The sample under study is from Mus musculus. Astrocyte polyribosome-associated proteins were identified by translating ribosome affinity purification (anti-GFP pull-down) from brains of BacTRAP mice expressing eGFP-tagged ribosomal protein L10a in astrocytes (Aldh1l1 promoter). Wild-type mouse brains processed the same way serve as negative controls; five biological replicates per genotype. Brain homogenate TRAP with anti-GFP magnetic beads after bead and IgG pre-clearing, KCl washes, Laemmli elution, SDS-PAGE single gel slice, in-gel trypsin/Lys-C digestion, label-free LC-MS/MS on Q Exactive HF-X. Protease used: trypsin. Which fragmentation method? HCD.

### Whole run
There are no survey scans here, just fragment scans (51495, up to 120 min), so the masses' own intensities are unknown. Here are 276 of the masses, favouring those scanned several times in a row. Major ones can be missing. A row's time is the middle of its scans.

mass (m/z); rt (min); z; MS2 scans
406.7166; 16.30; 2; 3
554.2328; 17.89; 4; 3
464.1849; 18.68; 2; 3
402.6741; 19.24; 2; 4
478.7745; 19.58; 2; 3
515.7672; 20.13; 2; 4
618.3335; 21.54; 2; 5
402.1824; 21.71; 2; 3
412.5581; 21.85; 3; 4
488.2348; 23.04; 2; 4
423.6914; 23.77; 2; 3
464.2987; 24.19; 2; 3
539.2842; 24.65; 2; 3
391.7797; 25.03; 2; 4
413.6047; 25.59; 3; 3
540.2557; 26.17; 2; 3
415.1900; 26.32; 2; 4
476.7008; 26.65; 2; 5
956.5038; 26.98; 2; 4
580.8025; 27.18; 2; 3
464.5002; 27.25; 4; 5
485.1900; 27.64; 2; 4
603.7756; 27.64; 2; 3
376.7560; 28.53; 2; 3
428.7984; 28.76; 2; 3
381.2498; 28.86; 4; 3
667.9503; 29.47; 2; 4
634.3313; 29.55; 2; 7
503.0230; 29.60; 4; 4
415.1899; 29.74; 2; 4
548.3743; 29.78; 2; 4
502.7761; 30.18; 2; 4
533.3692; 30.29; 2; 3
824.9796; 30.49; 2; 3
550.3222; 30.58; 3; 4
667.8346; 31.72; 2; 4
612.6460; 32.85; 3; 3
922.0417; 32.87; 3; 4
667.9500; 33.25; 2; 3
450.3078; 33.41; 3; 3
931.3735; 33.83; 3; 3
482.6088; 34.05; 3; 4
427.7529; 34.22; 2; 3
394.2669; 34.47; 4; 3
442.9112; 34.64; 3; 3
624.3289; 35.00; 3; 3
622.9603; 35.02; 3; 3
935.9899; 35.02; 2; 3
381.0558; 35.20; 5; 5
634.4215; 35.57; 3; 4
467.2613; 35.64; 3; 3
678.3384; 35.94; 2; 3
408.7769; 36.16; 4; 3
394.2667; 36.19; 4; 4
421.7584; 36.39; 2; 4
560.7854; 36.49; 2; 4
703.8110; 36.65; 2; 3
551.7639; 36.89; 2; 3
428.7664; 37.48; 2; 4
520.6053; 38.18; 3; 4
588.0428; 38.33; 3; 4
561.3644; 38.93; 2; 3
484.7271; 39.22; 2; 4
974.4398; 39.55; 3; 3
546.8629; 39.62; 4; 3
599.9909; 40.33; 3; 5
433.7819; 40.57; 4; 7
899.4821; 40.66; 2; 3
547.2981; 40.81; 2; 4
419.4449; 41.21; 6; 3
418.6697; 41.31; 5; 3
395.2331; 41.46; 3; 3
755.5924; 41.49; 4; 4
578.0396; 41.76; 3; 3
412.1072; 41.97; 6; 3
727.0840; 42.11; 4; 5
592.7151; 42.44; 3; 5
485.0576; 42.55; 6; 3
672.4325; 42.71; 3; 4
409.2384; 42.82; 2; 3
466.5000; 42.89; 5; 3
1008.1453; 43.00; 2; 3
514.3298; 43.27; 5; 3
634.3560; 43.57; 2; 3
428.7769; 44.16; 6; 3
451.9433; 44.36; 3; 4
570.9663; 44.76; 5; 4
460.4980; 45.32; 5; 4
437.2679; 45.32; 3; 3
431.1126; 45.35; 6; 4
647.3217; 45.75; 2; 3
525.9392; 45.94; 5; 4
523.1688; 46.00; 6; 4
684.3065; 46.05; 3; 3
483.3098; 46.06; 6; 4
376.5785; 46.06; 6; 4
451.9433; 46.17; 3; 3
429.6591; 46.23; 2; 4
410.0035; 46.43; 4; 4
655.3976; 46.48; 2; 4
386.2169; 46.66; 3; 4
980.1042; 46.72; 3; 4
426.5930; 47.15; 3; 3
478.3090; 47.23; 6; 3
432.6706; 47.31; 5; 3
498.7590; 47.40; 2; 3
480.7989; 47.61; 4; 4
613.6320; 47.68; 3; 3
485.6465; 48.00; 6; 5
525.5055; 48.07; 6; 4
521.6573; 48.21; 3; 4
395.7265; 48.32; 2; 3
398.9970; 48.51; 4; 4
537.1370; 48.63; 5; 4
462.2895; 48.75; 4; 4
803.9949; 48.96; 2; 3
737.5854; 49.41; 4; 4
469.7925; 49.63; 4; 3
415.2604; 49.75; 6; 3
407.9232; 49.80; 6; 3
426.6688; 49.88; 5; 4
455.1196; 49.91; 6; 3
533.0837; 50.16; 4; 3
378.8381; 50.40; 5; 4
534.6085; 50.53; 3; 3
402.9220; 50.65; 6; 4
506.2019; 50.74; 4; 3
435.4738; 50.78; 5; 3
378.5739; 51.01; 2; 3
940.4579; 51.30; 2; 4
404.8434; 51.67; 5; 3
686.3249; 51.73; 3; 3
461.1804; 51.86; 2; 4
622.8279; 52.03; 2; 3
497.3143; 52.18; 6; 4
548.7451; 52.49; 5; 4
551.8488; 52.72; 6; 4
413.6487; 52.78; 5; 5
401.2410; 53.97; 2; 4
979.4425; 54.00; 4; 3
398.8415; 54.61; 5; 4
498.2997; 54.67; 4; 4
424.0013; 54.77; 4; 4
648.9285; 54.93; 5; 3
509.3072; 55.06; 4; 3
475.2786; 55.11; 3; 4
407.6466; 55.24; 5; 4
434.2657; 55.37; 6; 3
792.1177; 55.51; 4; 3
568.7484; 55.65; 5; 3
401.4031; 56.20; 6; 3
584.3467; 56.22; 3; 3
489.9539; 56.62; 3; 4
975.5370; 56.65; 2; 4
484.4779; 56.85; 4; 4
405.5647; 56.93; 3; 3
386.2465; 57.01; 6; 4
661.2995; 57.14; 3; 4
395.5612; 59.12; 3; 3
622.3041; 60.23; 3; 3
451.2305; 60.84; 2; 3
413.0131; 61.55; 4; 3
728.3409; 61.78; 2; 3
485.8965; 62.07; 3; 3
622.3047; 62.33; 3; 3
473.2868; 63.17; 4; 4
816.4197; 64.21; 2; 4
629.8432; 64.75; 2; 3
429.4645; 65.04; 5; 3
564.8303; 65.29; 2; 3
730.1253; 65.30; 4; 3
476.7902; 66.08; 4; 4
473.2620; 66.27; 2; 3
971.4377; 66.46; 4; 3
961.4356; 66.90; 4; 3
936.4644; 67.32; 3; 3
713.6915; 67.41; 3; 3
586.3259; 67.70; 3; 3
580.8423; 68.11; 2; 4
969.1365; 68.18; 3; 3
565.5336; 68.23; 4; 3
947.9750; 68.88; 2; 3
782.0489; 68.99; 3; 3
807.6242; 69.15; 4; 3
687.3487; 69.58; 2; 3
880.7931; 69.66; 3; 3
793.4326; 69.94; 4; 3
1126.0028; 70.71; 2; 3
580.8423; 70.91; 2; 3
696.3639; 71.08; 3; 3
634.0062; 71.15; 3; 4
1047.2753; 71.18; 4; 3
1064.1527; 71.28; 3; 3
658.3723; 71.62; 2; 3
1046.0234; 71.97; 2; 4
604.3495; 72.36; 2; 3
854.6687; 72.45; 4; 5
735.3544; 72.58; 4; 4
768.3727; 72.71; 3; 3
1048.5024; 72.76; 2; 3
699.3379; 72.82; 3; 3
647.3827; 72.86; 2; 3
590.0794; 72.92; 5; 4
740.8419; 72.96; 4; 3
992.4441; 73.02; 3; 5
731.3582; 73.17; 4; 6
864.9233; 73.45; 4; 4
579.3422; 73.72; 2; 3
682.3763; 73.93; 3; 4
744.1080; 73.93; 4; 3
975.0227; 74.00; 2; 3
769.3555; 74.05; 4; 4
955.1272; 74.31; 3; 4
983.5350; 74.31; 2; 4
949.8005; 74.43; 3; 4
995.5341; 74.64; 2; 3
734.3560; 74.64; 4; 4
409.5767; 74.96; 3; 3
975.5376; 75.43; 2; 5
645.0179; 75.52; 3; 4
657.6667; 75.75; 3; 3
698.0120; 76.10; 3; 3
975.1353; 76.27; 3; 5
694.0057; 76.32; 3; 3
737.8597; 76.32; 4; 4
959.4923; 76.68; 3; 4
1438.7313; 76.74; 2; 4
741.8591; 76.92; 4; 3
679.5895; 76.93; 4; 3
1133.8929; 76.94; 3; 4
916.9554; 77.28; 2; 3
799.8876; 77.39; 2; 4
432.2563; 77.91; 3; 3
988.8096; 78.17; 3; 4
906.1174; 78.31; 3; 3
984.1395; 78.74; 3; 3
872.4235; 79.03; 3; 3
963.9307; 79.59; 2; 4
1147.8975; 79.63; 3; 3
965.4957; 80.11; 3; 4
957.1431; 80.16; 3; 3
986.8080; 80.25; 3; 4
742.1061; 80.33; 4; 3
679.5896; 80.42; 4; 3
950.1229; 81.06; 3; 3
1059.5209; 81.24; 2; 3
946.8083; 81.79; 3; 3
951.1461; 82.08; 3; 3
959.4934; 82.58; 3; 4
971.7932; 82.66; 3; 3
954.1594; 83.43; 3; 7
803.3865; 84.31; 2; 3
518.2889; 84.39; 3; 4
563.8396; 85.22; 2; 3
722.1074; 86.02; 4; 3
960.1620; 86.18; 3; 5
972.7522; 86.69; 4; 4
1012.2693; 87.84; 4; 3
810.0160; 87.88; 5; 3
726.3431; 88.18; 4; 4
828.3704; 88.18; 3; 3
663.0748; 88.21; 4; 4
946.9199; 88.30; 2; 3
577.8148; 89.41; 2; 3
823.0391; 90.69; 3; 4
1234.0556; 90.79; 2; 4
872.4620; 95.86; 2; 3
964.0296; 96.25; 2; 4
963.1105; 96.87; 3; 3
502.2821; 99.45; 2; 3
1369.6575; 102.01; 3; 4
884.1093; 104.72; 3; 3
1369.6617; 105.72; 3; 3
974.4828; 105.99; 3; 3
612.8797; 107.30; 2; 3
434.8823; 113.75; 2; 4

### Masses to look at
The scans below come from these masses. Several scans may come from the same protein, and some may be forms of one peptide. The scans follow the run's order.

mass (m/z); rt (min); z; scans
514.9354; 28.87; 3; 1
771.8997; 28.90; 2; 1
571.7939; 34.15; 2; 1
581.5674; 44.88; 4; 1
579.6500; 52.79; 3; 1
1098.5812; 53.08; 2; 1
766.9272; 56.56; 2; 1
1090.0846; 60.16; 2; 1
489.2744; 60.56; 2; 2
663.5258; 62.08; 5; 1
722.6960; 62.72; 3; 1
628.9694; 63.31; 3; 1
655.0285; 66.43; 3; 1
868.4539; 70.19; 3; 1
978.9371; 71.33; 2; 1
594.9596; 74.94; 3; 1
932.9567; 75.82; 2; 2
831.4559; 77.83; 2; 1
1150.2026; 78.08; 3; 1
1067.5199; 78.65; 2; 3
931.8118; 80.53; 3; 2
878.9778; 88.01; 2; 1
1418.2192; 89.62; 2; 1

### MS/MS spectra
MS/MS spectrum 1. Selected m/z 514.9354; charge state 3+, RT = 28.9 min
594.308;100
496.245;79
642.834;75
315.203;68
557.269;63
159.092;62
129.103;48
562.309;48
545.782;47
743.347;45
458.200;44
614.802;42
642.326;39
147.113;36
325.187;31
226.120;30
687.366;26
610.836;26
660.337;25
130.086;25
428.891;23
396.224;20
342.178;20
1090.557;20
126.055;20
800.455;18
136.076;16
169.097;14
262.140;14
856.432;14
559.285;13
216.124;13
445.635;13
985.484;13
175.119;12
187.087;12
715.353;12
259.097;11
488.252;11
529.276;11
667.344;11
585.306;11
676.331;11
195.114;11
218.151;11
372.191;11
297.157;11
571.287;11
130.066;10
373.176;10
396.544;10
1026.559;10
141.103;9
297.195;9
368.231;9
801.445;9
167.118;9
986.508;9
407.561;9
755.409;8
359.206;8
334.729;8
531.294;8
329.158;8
Likeliest peptide: RGDEVWIEKDPAK, very strong
Peak assignments: 315.203 y3; 557.269 b5; 159.092 immonium W; 129.103 y1-H2O; 743.347 b6; 458.200 b4; 614.802 b10++; 147.113 y1; 687.366 y6; 130.086 y1-NH3; 800.455 y7; 856.432 b7; 985.484 b8; 715.353 a6; 529.276 a5; 218.151 y2; 297.195 y3-H2O; 329.158 b3
Probably co-isolated: APQVYTIPPPKEQM[Oxidation]AKDK/4 at m/z 515.02, with 169.097 b2; 262.140 y2; 297.157 b3; 396.224 b4; 559.285 b5; 660.337 b6; 1090.557 y9

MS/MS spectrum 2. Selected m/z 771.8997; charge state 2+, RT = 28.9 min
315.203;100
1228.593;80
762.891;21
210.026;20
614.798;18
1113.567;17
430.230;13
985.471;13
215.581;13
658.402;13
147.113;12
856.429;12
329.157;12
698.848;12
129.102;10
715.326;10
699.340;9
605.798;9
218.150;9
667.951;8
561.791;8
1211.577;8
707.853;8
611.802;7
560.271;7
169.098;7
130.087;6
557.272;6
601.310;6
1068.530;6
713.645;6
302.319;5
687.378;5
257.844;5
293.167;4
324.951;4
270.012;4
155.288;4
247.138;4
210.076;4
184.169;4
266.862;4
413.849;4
Same neutral mass as scan 1, at another charge and at about the same time. The peaks in common include that scan's b5, b7, b8, b10++, y1, y2, y3 and y6.
Likeliest peptide: RGDEVWIEKDPAK, very strong
Peak assignments: 315.203 y3; 1228.593 b10; 762.891 p-H2O++; 614.798 b10++; 1113.567 b9; 430.230 y4; 985.471 b8; 147.113 y1; 856.429 b7; 329.157 b3; 698.848 b12++; 129.102 y1-H2O; 605.798 b10-H2O++; 218.150 y2; 1211.577 b10-NH3; 169.098 internal PA; 130.087 y1-NH3; 557.272 b5; 687.378 y6

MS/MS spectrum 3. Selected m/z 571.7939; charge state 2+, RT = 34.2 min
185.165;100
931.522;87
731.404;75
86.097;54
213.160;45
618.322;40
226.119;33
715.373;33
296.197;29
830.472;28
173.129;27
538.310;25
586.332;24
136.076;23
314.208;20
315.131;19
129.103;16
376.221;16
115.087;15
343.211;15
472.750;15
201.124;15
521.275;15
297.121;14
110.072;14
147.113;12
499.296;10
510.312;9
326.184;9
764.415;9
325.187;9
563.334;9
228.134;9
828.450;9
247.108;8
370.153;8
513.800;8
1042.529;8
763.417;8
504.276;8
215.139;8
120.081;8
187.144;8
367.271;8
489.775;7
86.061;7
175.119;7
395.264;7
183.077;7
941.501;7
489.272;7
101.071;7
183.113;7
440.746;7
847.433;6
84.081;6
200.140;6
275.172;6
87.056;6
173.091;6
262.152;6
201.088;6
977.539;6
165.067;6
Likeliest peptide: [Acetyl]-ASNLESGVPAR, strong
Peak assignments: 86.097 immonium L/I; 715.373 y7; 586.332 y6; 315.131 b3; 343.211 y3; 297.121 b3-H2O; 499.296 y5; 326.184 y3-NH3; 325.187 internal GVPA; 828.450 y8; 86.061 a1; 175.119 y1; 183.077 b2-H2O; 87.056 immonium N; 173.091 a2; 201.088 b2

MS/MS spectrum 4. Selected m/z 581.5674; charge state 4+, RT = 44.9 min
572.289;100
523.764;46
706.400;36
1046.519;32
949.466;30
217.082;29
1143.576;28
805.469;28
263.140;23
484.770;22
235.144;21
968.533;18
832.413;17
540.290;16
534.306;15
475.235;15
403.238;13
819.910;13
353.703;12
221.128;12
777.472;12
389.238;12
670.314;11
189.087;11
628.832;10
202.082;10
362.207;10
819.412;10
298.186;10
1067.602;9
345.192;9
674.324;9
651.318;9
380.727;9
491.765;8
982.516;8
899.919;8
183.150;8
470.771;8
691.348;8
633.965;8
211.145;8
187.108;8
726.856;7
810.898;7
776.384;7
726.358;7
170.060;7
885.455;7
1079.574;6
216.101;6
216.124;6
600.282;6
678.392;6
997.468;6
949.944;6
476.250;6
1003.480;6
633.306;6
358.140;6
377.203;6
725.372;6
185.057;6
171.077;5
Likeliest peptide: GPVRAPQVYVLPPPAEEM[Oxidation]TKK, strong
Peak assignments: 572.289 y10++; 523.764 y9++; 706.400 b7; 1046.519 y9; 949.466 y8; 1143.576 y10; 805.469 b8; 263.140 internal VY; 484.770 b9++; 235.144 internal VY-CO; 968.533 b9; 540.290 y10-CH4SO++; 534.306 b10++; 475.235 y8++; 403.238 b8++; 353.703 b7++; 777.472 a8; 628.832 y11++; 362.207 internal VYV; 1067.602 b10; 345.192 b7-NH3++; 491.765 y9-CH4SO++; 982.516 y9-CH4SO; 183.150 internal LP-CO; 211.145 internal LP; 1079.574 y10-CH4SO

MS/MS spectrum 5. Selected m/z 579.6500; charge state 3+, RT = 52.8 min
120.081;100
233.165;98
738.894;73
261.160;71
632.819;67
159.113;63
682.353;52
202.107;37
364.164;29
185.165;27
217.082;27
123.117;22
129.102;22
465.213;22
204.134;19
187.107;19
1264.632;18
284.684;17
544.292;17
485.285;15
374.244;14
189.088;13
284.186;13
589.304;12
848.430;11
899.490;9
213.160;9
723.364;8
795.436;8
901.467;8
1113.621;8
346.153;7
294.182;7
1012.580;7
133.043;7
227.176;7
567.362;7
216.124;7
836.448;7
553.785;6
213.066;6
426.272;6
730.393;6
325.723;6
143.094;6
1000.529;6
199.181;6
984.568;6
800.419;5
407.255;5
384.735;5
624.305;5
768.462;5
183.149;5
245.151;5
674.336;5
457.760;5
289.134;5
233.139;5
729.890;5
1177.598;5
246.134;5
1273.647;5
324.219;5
Likeliest peptide: no peptide assigned

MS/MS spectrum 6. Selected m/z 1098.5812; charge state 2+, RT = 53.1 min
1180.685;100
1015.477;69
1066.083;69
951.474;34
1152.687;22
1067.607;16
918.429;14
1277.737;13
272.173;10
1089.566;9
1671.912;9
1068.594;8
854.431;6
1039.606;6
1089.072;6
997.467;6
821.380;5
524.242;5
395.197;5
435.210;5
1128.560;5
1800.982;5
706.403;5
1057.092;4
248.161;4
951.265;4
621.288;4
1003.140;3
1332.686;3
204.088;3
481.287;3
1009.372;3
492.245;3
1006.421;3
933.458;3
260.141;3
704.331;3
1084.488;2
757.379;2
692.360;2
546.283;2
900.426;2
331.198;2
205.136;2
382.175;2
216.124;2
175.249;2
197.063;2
Likeliest peptide: GPVRAPQVYVLPPPAEEM[Oxidation]TK selected as M+1, strong
Peak assignments: 1180.685 b11; 1015.477 y9; 1066.083 p-CH4SO++; 1152.687 a11; 1067.607 b10; 918.429 y8; 1277.737 b12; 1089.566 p-NH3++; 1671.912 b16; 854.431 y8-CH4SO; 1039.606 a10; 1089.072 p-H2O++; 997.467 y9-H2O; 821.380 y7; 524.242 y4; 395.197 y3; 1128.560 y10; 1800.982 b17; 706.403 b7; 248.161 y2; 621.288 internal PPPAEE; 481.287 b5; 492.245 internal PPPAE; 757.379 y7-CH4SO; 900.426 y8-H2O; 331.198 y3-CH4SO

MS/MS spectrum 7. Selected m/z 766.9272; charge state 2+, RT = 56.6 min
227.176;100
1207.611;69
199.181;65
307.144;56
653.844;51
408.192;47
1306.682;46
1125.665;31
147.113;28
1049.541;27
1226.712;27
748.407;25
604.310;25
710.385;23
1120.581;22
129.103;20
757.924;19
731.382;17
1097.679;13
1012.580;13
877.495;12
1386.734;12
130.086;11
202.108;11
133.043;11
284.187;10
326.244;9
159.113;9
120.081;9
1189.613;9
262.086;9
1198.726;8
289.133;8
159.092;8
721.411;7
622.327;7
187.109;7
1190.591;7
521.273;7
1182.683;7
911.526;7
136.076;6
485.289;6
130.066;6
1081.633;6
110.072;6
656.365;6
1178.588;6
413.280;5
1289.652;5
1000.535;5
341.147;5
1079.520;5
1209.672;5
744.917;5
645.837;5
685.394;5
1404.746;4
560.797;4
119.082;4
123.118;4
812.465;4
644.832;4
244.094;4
Likeliest peptide: LLVSAGDRVTITC[Carbamidomethyl]K, very strong
Peak assignments: 227.176 b2; 1207.611 y11; 199.181 a2; 307.144 y2; 653.844 y12++; 408.192 y3; 1306.682 y12; 1125.665 b11; 147.113 y1; 1049.541 y9; 1226.712 b12; 604.310 y11++; 710.385 y13++; 1120.581 y10; 129.103 y1-H2O; 757.924 p-H2O++; 1012.580 b10; 877.495 y7; 1386.734 b13; 130.086 y1-NH3; 133.043 immonium C(cam); 326.244 b3; 159.113 internal VS-CO; 262.086 internal TC[Carbamidomethyl]; 289.133 y2-H2O; 622.327 y5; 187.109 internal VS; 1190.591 y11-NH3; 521.273 y4; 911.526 b9; 656.365 b7; 413.280 b4; 1289.652 y12-NH3; 560.797 y10++; 812.465 b8; 244.094 internal AGD

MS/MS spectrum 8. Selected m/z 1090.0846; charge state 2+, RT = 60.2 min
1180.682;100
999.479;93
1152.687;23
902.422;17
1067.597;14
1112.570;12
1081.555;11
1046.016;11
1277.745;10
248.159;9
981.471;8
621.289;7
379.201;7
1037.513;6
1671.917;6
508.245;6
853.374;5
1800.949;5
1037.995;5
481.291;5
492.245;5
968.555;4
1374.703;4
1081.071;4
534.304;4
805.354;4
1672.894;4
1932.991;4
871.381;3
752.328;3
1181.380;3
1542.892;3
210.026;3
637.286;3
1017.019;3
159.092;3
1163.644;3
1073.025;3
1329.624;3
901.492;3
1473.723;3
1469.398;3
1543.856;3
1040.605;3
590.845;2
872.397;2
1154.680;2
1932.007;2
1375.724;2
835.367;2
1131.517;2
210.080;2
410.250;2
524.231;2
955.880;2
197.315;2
Against scan 4, the neutral mass is about 144.09 Da lighter. The peaks in common include that scan's b10 and b10++. Shifted by that mass: scan 4's y9 to 902.422 (y8 here), y10 to 999.479 (y9 here).
Likeliest peptide: GPVRAPQVYVLPPPAEEMTK, very strong
Peak assignments: 1180.682 b11; 999.479 y9; 1152.687 a11; 902.422 y8; 1067.597 b10; 1112.570 y10; 1081.555 p-NH3++; 1277.745 b12; 248.159 y2; 981.471 y9-H2O; 621.289 internal PPPAEE; 379.201 y3; 1671.917 b16; 508.245 y4; 1800.949 b17; 481.291 b5; 492.245 internal PPPAE; 1374.703 y12; 1081.071 p-H2O++; 534.304 b10++; 1542.892 b15; 637.286 y5; 1017.019 b19++; 1163.644 b11-NH3; 590.845 b11++; 1932.007 b18; 410.250 b4; 524.231 internal PPAEE

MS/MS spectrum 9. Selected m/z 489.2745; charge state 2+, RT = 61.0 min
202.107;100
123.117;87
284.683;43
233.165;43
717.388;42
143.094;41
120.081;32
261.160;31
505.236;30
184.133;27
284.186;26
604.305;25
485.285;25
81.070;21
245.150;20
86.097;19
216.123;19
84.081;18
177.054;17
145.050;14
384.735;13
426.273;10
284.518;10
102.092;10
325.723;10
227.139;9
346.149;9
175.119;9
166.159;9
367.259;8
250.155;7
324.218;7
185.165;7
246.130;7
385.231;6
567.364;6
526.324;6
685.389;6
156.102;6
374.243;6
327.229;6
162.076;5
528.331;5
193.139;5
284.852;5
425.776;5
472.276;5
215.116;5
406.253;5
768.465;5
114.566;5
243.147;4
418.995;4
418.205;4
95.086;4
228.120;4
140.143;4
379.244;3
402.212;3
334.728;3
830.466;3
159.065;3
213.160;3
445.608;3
Likeliest peptide: FLLVSAGDR, very strong
Peak assignments: 233.165 a2; 717.388 y7; 120.081 immonium F; 261.160 b2; 505.236 y5; 604.305 y6; 86.097 immonium L/I; 175.119 y1; 374.243 b3; 243.147 b2-H2O; 418.205 y4; 830.466 y8

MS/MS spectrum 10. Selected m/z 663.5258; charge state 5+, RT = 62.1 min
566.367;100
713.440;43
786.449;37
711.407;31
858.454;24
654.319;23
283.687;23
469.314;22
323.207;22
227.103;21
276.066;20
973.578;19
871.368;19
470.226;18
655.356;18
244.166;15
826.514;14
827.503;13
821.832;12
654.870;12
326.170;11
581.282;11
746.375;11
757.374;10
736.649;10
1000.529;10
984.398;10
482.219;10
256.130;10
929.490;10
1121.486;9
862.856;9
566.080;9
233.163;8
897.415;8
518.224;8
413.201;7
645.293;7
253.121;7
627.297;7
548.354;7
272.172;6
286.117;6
Likeliest peptide: ESKYGPPC[Carbamidomethyl]PPC[Carbamidomethyl]PAPEFEGGPSVFLFPPKPK, weak
Peak assignments: 566.367 y5; 713.440 y6; 283.687 y5++; 469.314 y4; 323.207 internal PPK; 244.166 y2; 826.514 y7; 1121.486 b21++; 645.293 b6-NH3

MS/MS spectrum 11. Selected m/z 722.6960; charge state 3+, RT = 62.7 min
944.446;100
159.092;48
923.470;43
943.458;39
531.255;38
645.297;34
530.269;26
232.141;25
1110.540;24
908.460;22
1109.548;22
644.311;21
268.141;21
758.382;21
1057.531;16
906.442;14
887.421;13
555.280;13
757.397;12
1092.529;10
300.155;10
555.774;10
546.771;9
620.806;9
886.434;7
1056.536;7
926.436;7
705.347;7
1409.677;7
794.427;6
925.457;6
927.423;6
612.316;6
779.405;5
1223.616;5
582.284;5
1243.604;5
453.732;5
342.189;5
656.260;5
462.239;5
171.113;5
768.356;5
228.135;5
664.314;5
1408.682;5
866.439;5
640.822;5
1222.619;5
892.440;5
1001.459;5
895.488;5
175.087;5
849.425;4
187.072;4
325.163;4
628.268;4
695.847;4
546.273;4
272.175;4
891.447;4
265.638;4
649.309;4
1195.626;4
Likeliest peptide: not identified

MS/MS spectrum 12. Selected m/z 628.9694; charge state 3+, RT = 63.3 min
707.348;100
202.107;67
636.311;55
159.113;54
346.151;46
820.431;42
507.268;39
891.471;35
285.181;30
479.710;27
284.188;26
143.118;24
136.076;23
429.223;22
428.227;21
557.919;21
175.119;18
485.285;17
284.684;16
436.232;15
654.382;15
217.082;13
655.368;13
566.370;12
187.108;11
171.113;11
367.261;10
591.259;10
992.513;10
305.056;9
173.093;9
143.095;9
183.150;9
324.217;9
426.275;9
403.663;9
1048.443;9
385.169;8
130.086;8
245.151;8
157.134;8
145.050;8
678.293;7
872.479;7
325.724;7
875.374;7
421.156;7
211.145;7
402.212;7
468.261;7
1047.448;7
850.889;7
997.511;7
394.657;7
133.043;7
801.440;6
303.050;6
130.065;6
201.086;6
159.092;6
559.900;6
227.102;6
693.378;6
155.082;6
Likeliest peptide: AVC[Carbamidomethyl]M[Oxidation]LSNTTAIAEAW[Trp->Kynurenin]AR, strong
Peak assignments: 707.348 y6; 636.311 y5; 820.431 y7; 507.268 y4; 891.471 y8; 143.118 a2; 175.119 y1; 436.232 y3; 171.113 b2; 591.259 b5; 992.513 y9; 1048.443 b10-NH3; 678.293 b6; 875.374 b8-H2O; 421.156 internal C[Carbamidomethyl]M[Oxidation]L; 133.043 immonium C(cam); 159.092 immonium W

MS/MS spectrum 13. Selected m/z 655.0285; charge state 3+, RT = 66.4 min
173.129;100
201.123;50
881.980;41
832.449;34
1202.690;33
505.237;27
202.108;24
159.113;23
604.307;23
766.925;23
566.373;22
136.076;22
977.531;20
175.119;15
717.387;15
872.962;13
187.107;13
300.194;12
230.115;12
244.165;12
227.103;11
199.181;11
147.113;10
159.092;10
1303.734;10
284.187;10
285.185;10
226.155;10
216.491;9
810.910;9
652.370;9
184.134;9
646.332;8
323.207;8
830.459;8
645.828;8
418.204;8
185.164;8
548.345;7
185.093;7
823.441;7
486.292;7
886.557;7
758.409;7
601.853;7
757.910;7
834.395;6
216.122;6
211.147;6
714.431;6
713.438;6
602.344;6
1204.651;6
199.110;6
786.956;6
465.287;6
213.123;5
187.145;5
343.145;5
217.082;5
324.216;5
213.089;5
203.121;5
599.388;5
Against scan 9, the neutral mass is about 985.53 Da heavier. Recurring here: that scan's y1, y4, y5, y6, y7 and y8.
Likeliest peptide: SIVMTQTPKFLLVSAGDR, very strong
Peak assignments: 173.129 a2; 201.123 b2; 881.980 y16++; 832.449 y15++; 1202.690 y11; 505.237 y5; 159.113 internal VS-CO; 604.307 y6; 766.925 y14++; 977.531 y9; 175.119 y1; 717.387 y7; 872.962 y16-H2O++; 187.107 internal VS; 300.194 b3; 230.115 internal TQ; 1303.734 y12; 226.155 internal PK; 652.370 y12++; 830.459 y8; 418.204 y4; 823.441 y15-H2O++; 758.409 y14-NH3++; 601.853 y11++; 757.910 y14-H2O++; 199.110 internal TP; 599.388 internal PKFLL

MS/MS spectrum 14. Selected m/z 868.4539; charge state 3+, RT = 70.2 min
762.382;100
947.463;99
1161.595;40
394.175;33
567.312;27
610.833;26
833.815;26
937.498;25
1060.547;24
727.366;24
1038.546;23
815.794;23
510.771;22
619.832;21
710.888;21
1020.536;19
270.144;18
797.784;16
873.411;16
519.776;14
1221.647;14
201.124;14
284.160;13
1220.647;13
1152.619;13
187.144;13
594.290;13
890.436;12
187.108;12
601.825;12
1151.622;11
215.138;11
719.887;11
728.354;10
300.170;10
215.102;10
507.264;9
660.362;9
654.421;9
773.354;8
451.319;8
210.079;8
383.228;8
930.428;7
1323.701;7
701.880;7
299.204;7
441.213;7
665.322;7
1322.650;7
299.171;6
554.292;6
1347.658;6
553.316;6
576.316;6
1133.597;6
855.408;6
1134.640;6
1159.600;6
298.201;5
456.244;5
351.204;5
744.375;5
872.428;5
Likeliest peptide: GDVVMTQTPLTLSVTIGQPASISC[Carbamidomethyl]K, strong
Peak assignments: 762.382 y7; 947.463 y9; 1161.595 y11; 394.175 y3; 1060.547 y10; 873.411 y8-NH3; 594.290 y5; 890.436 y8; 507.264 y4; 930.428 y9-NH3; 299.171 internal IGQ; 456.244 internal PASIS; 744.375 y7-H2O; 872.428 y8-H2O

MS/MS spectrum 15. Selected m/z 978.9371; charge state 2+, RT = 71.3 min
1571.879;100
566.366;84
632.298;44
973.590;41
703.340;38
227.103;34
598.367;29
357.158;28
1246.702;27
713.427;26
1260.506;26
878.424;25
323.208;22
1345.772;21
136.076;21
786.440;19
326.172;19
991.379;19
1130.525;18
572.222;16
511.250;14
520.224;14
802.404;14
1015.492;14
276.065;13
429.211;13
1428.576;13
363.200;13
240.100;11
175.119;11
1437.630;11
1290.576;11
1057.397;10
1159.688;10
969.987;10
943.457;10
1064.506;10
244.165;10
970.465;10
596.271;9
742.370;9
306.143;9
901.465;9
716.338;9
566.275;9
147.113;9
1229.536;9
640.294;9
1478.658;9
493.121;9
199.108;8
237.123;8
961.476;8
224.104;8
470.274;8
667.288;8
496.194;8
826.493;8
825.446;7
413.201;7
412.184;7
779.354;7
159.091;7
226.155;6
Likeliest peptide: [Delta:H(2)C(2)]-LGC[Carbamidomethyl]YFC[Carbamidomethyl]NDVVAPGDSTR, strong
Peak assignments: 632.298 y6; 703.340 y7; 357.158 b3; 136.076 immonium Y; 1130.525 y11; 520.224 b4; 802.404 y8; 363.200 y3; 175.119 y1; 1437.630 y13; 1290.576 y12; 901.465 y9; 667.288 b5

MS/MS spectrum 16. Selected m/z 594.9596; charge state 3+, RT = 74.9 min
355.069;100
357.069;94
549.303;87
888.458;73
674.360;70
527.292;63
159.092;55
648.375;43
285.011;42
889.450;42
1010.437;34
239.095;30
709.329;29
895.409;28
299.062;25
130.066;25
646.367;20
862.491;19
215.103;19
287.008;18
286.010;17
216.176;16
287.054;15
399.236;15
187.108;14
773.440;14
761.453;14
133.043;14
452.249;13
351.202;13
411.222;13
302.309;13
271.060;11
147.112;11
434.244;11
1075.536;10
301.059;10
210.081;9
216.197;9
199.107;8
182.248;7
Likeliest peptide: [Formyl]-RTIQFVDWC[Carbamidomethyl]PTGFK, moderate; else RT[Formyl]IQFVDWC[Carbamidomethyl]PTGFK, very weak
Same sequence; the site is what is uncertain.
Peak assignments under the best match: 549.303 y5; 888.458 b7; 674.360 b5; 527.292 b4; 159.092 immonium W; 1010.437 y8; 709.329 y6; 895.409 y7; 646.367 a5; 215.103 internal VD; 399.236 b3; 187.108 internal VD-CO; 133.043 immonium C(cam); 452.249 y4; 351.202 y3; 147.112 y1; 434.244 y4-H2O; 199.107 internal PT

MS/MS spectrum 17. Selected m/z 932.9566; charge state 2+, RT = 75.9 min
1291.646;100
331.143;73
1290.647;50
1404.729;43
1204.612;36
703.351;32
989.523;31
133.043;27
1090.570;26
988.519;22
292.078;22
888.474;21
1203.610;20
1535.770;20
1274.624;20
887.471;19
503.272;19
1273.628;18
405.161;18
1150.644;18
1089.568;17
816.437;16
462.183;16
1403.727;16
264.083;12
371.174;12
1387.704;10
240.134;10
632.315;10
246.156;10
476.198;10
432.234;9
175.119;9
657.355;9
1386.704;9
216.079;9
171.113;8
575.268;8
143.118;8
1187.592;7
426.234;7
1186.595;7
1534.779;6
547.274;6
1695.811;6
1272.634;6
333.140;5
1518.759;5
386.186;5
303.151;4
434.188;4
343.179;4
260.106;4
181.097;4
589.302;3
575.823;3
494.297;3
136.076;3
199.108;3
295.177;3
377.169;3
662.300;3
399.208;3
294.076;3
Likeliest peptide: AVC[Carbamidomethyl]MLSNTTAIAEAWAR, very strong
Peak assignments: 331.143 b3; 1290.647 y12; 703.351 y6; 133.043 immonium C(cam); 988.519 y9; 292.078 internal C[Carbamidomethyl]M; 888.474 y8 isotope; 1203.610 y11; 887.471 y8; 503.272 y4; 405.161 internal C[Carbamidomethyl]ML; 1089.568 y10; 816.437 y7; 462.183 b4; 1403.727 y13; 264.083 internal C[Carbamidomethyl]M-CO; 1387.704 y13-NH3 isotope; 632.315 y5; 246.156 y2; 432.234 y3; 175.119 y1; 1386.704 y13-NH3; 171.113 b2; 575.268 b5; 143.118 a2; 1187.592 y11-NH3 isotope; 1186.595 y11-NH3; 1534.779 y14; 547.274 a5; 1272.634 y12-H2O; 303.151 a3; 434.188 a4; 260.106 internal VC[Carbamidomethyl]; 662.300 b6

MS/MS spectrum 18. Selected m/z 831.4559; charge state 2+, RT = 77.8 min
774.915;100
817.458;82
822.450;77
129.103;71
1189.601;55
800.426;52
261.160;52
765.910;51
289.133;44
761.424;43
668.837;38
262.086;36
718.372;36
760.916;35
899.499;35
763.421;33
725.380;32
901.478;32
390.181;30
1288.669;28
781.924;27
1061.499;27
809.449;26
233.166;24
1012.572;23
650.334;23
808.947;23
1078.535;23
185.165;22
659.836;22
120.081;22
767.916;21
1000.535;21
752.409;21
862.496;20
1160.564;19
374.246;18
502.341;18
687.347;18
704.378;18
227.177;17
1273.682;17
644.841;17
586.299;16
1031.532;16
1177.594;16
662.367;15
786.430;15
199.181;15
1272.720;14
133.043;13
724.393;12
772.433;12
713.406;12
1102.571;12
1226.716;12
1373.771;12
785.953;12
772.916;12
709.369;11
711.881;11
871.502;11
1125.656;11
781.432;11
Likeliest peptide: unassigned

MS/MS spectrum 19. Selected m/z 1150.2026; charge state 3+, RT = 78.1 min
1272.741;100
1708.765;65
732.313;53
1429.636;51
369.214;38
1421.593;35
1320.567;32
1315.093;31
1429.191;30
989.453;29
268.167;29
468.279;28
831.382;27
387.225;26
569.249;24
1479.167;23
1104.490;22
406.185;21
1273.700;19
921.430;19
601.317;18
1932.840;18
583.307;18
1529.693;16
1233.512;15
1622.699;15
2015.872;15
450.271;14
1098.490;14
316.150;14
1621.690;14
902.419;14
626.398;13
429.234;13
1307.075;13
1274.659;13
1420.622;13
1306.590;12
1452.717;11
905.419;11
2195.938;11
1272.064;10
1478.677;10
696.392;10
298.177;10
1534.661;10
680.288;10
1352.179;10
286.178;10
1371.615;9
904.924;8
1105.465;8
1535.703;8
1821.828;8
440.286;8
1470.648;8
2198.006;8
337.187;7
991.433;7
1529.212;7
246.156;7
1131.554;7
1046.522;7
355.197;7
Likeliest peptide: ATLTVDKSSSTAYM[Oxidation]QLNSLTSEDSAVYYC[Carbamidomethyl]AR, very strong
Peak assignments: 732.313 y5; 369.214 b4-H2O; 1421.593 y12; 1320.567 y11; 989.453 y8; 268.167 b3-H2O; 468.279 b5-H2O; 831.382 y6; 387.225 b4; 569.249 y4; 1104.490 y9; 406.185 y3; 601.317 b6; 583.307 b6-H2O; 1233.512 y10; 1622.699 y14 isotope; 316.150 internal TVD; 1621.690 y14; 902.419 y7; 429.234 internal LTVD; 1534.661 y13; 286.178 b3; 246.156 y2

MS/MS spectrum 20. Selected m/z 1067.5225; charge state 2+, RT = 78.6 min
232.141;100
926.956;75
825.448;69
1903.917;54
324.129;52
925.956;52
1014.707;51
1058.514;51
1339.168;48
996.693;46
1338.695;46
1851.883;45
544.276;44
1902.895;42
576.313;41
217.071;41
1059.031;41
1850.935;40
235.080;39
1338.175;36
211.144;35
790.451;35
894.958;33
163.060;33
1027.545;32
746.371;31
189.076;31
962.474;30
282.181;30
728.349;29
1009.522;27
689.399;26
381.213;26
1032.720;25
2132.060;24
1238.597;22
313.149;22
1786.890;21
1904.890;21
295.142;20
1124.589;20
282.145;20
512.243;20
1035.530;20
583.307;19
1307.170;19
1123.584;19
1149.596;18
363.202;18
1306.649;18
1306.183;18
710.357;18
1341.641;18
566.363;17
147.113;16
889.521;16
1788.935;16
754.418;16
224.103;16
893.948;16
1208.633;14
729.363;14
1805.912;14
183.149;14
Likeliest peptide: PLVPGC[Carbamidomethyl]SDTSGSSVTLGC[Carbamidomethyl]LVK, moderate
Peak assignments: 1058.514 p-H2O++; 576.313 y5; 1059.031 p-NH3++; 211.144 b2; 790.451 y7; 962.474 y19++; 689.399 y6; 147.113 y1; 889.521 y8; 183.149 a2

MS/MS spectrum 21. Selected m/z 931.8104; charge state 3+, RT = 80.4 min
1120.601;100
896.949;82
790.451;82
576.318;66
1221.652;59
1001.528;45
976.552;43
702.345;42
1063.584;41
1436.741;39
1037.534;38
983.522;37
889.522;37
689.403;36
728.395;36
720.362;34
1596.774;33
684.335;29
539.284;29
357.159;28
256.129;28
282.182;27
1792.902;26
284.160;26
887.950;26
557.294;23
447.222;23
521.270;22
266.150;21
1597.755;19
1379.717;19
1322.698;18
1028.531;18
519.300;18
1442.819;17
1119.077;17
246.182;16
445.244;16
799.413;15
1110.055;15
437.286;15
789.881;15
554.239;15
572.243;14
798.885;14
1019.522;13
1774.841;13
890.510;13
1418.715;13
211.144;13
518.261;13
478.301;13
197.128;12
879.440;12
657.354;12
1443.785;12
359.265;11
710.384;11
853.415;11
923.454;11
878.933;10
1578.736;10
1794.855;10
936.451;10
Likeliest peptide: TTAPSVYPLAPVC[Carbamidomethyl]GGTTGSSVTLGC[Carbamidomethyl]LVK, very strong
Peak assignments: 1120.601 y11; 896.949 y18++; 790.451 y7; 576.318 y5; 1221.652 y12; 1001.528 b10; 976.552 y9; 702.345 b7-H2O; 1063.584 y10; 1436.741 y15; 1037.534 y21++; 983.522 b10-H2O; 889.522 y8; 689.403 y6; 720.362 b7; 1596.774 y16; 539.284 b6-H2O; 357.159 internal PVC[Carbamidomethyl]; 256.129 b3-H2O; 282.182 internal PLA; 1792.902 y18; 284.160 internal PSV; 887.950 y18-H2O++; 557.294 b6; 447.222 internal PSVY; 266.150 internal PSV-H2O; 1379.717 y14; 1322.698 y13; 1028.531 y21-H2O++; 519.300 y4; 1119.077 y22++; 246.182 y2; 445.244 internal YPLA; 1110.055 y22-H2O++; 789.881 y16-H2O++; 798.885 y16++; 1418.715 y15-H2O; 211.144 internal PL; 478.301 internal PLAPV; 197.128 internal PV; 359.265 y3; 923.454 y19-H2O++

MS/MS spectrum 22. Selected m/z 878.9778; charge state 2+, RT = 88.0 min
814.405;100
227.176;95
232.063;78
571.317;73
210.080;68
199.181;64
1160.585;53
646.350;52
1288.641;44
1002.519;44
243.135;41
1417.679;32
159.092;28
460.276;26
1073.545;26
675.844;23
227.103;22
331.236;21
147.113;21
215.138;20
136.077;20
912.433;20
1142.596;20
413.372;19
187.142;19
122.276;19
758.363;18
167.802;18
Likeliest peptide: LLLEQSANEIWEAIK, very strong
Peak assignments: 227.176 b2; 199.181 a2; 1160.585 y10; 646.350 y5; 1288.641 y11; 1002.519 y8; 1417.679 y12; 159.092 immonium W; 460.276 y4; 1073.545 y9; 331.236 y3; 147.113 y1; 1142.596 y10-H2O

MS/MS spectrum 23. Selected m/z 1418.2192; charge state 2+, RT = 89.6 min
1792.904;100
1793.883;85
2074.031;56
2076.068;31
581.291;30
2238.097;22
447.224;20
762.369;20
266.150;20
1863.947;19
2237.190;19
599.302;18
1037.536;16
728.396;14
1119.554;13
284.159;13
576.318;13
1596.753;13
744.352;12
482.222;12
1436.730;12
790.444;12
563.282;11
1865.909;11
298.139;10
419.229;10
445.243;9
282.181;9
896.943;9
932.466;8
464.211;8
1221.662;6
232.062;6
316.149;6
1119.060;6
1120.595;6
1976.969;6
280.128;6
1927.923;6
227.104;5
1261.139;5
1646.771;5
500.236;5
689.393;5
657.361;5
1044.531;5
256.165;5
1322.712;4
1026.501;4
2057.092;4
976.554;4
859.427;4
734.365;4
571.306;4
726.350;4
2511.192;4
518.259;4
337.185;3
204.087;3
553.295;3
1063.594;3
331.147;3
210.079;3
Relative to scan 21, this peptide measures about 42.01 Da heavier. Shared peaks include that scan's y12, y13, y15, y16, y18, y18++, y21++ and y22++. Shifted by that mass: that scan's b6 to 599.302, b7 to 762.369.
Likeliest peptide: [Acetyl]-TTAPSVYPLAPVC[Carbamidomethyl]GGTTGSSVTLGC[Carbamidomethyl]LVK, strong
Peak assignments: 1792.904 y18; 2074.031 y21; 581.291 b6-H2O; 447.224 internal PSVY; 762.369 b7; 266.150 internal PSV-H2O; 1863.947 y19; 599.302 b6; 1037.536 y21++; 1119.554 y22++ isotope; 284.159 internal PSV; 576.318 y5; 1596.753 y16; 744.352 b7-H2O; 482.222 b5-H2O; 1436.730 y15; 790.444 y7; 298.139 b3-H2O; 445.243 internal YPLA; 282.181 internal PLA; 896.943 y18++; 932.466 y19++; 1221.662 y12; 316.149 b3; 1119.060 y22++; 1120.595 y11; 227.104 b2-H2O; 500.236 b5; 689.393 y6; 657.361 internal PSVYPL; 1322.712 y13; 976.554 y9; 859.427 b8; 571.306 a6; 1063.594 y10

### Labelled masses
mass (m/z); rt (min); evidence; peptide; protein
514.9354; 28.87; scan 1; RGDEVWIEKDPAK; C1qa
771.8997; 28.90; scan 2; RGDEVWIEKDPAK; C1qa
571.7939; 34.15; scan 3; [Acetyl]-ASNLESGVPAR; Fab4201 heavy chain (A0A0M3KL49)
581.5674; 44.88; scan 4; GPVRAPQVYVLPPPAEEM[Oxidation]TKK; Ig-like domain-containing protein (Q9D8L4)
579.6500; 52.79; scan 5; not assigned; -
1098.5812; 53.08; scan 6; GPVRAPQVYVLPPPAEEM[Oxidation]TK selected as M+1; Ig-like domain-containing protein (Q9D8L4)
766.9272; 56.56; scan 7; LLVSAGDRVTITC[Carbamidomethyl]K; Igkv6-32
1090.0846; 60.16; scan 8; GPVRAPQVYVLPPPAEEMTK; Ig-like domain-containing protein (Q9D8L4)
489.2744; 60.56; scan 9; FLLVSAGDR; Igkv6-32
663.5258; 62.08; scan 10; ESKYGPPC[Carbamidomethyl]PPC[Carbamidomethyl]PAPEFEGGPSVFLFPPKPK (uncertain); Anti-dectin-1 15E2 heavy chain (A0A097PUH2), if the peptide is right
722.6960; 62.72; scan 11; not assigned; -
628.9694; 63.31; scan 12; AVC[Carbamidomethyl]M[Oxidation]LSNTTAIAEAW[Trp->Kynurenin]AR; Tuba1a (or a close relative)
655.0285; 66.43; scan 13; SIVMTQTPKFLLVSAGDR; Igkv6-32
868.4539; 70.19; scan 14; GDVVMTQTPLTLSVTIGQPASISC[Carbamidomethyl]K; Igk
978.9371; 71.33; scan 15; [Delta:H(2)C(2)]-LGC[Carbamidomethyl]YFC[Carbamidomethyl]NDVVAPGDSTR; Atg7
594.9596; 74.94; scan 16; [Formyl]-RTIQFVDWC[Carbamidomethyl]PTGFK (site uncertain); Tuba1a (or a close relative)
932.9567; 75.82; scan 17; AVC[Carbamidomethyl]MLSNTTAIAEAWAR; Tuba1a (or a close relative)
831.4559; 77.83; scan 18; not assigned; -
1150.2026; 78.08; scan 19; ATLTVDKSSSTAYM[Oxidation]QLNSLTSEDSAVYYC[Carbamidomethyl]AR; Igh
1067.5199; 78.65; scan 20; PLVPGC[Carbamidomethyl]SDTSGSSVTLGC[Carbamidomethyl]LVK (uncertain); Ig gamma-3 chain C region (P03987), if the peptide is right
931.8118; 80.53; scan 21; TTAPSVYPLAPVC[Carbamidomethyl]GGTTGSSVTLGC[Carbamidomethyl]LVK; Ig-like domain-containing protein (Q9D8L4)
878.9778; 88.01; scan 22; LLLEQSANEIWEAIK; Atg7
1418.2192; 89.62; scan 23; [Acetyl]-TTAPSVYPLAPVC[Carbamidomethyl]GGTTGSSVTLGC[Carbamidomethyl]LVK; Ig-like domain-containing protein (Q9D8L4)

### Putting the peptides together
- Scans 4, 6, 8, 21 and 23: 3 peptides of Ig-like domain-containing protein (Q9D8L4). These scans cover residues 141-168 and 367-387 of its 473 residues.
- Scans 7, 9 and 13: 3 peptides of Immunoglobulin kappa variable 6-32 (Igkv6-32, A0A140T8N9). These scans cover residues 21-44 of its 115 residues.
- Scans 12, 16 and 17: 2 peptides of Tubulin alpha-1A chain (Tuba1a, P68369). These scans cover residues 339-352 and 374-390 of its 451 residues. Each could also come from a close relative.
- Scans 15 and 22: 2 peptides of Ubiquitin-like modifier-activating enzyme ATG7 (Atg7, Q9D906). These scans cover residues 99-113 and 543-559 of its 698 residues.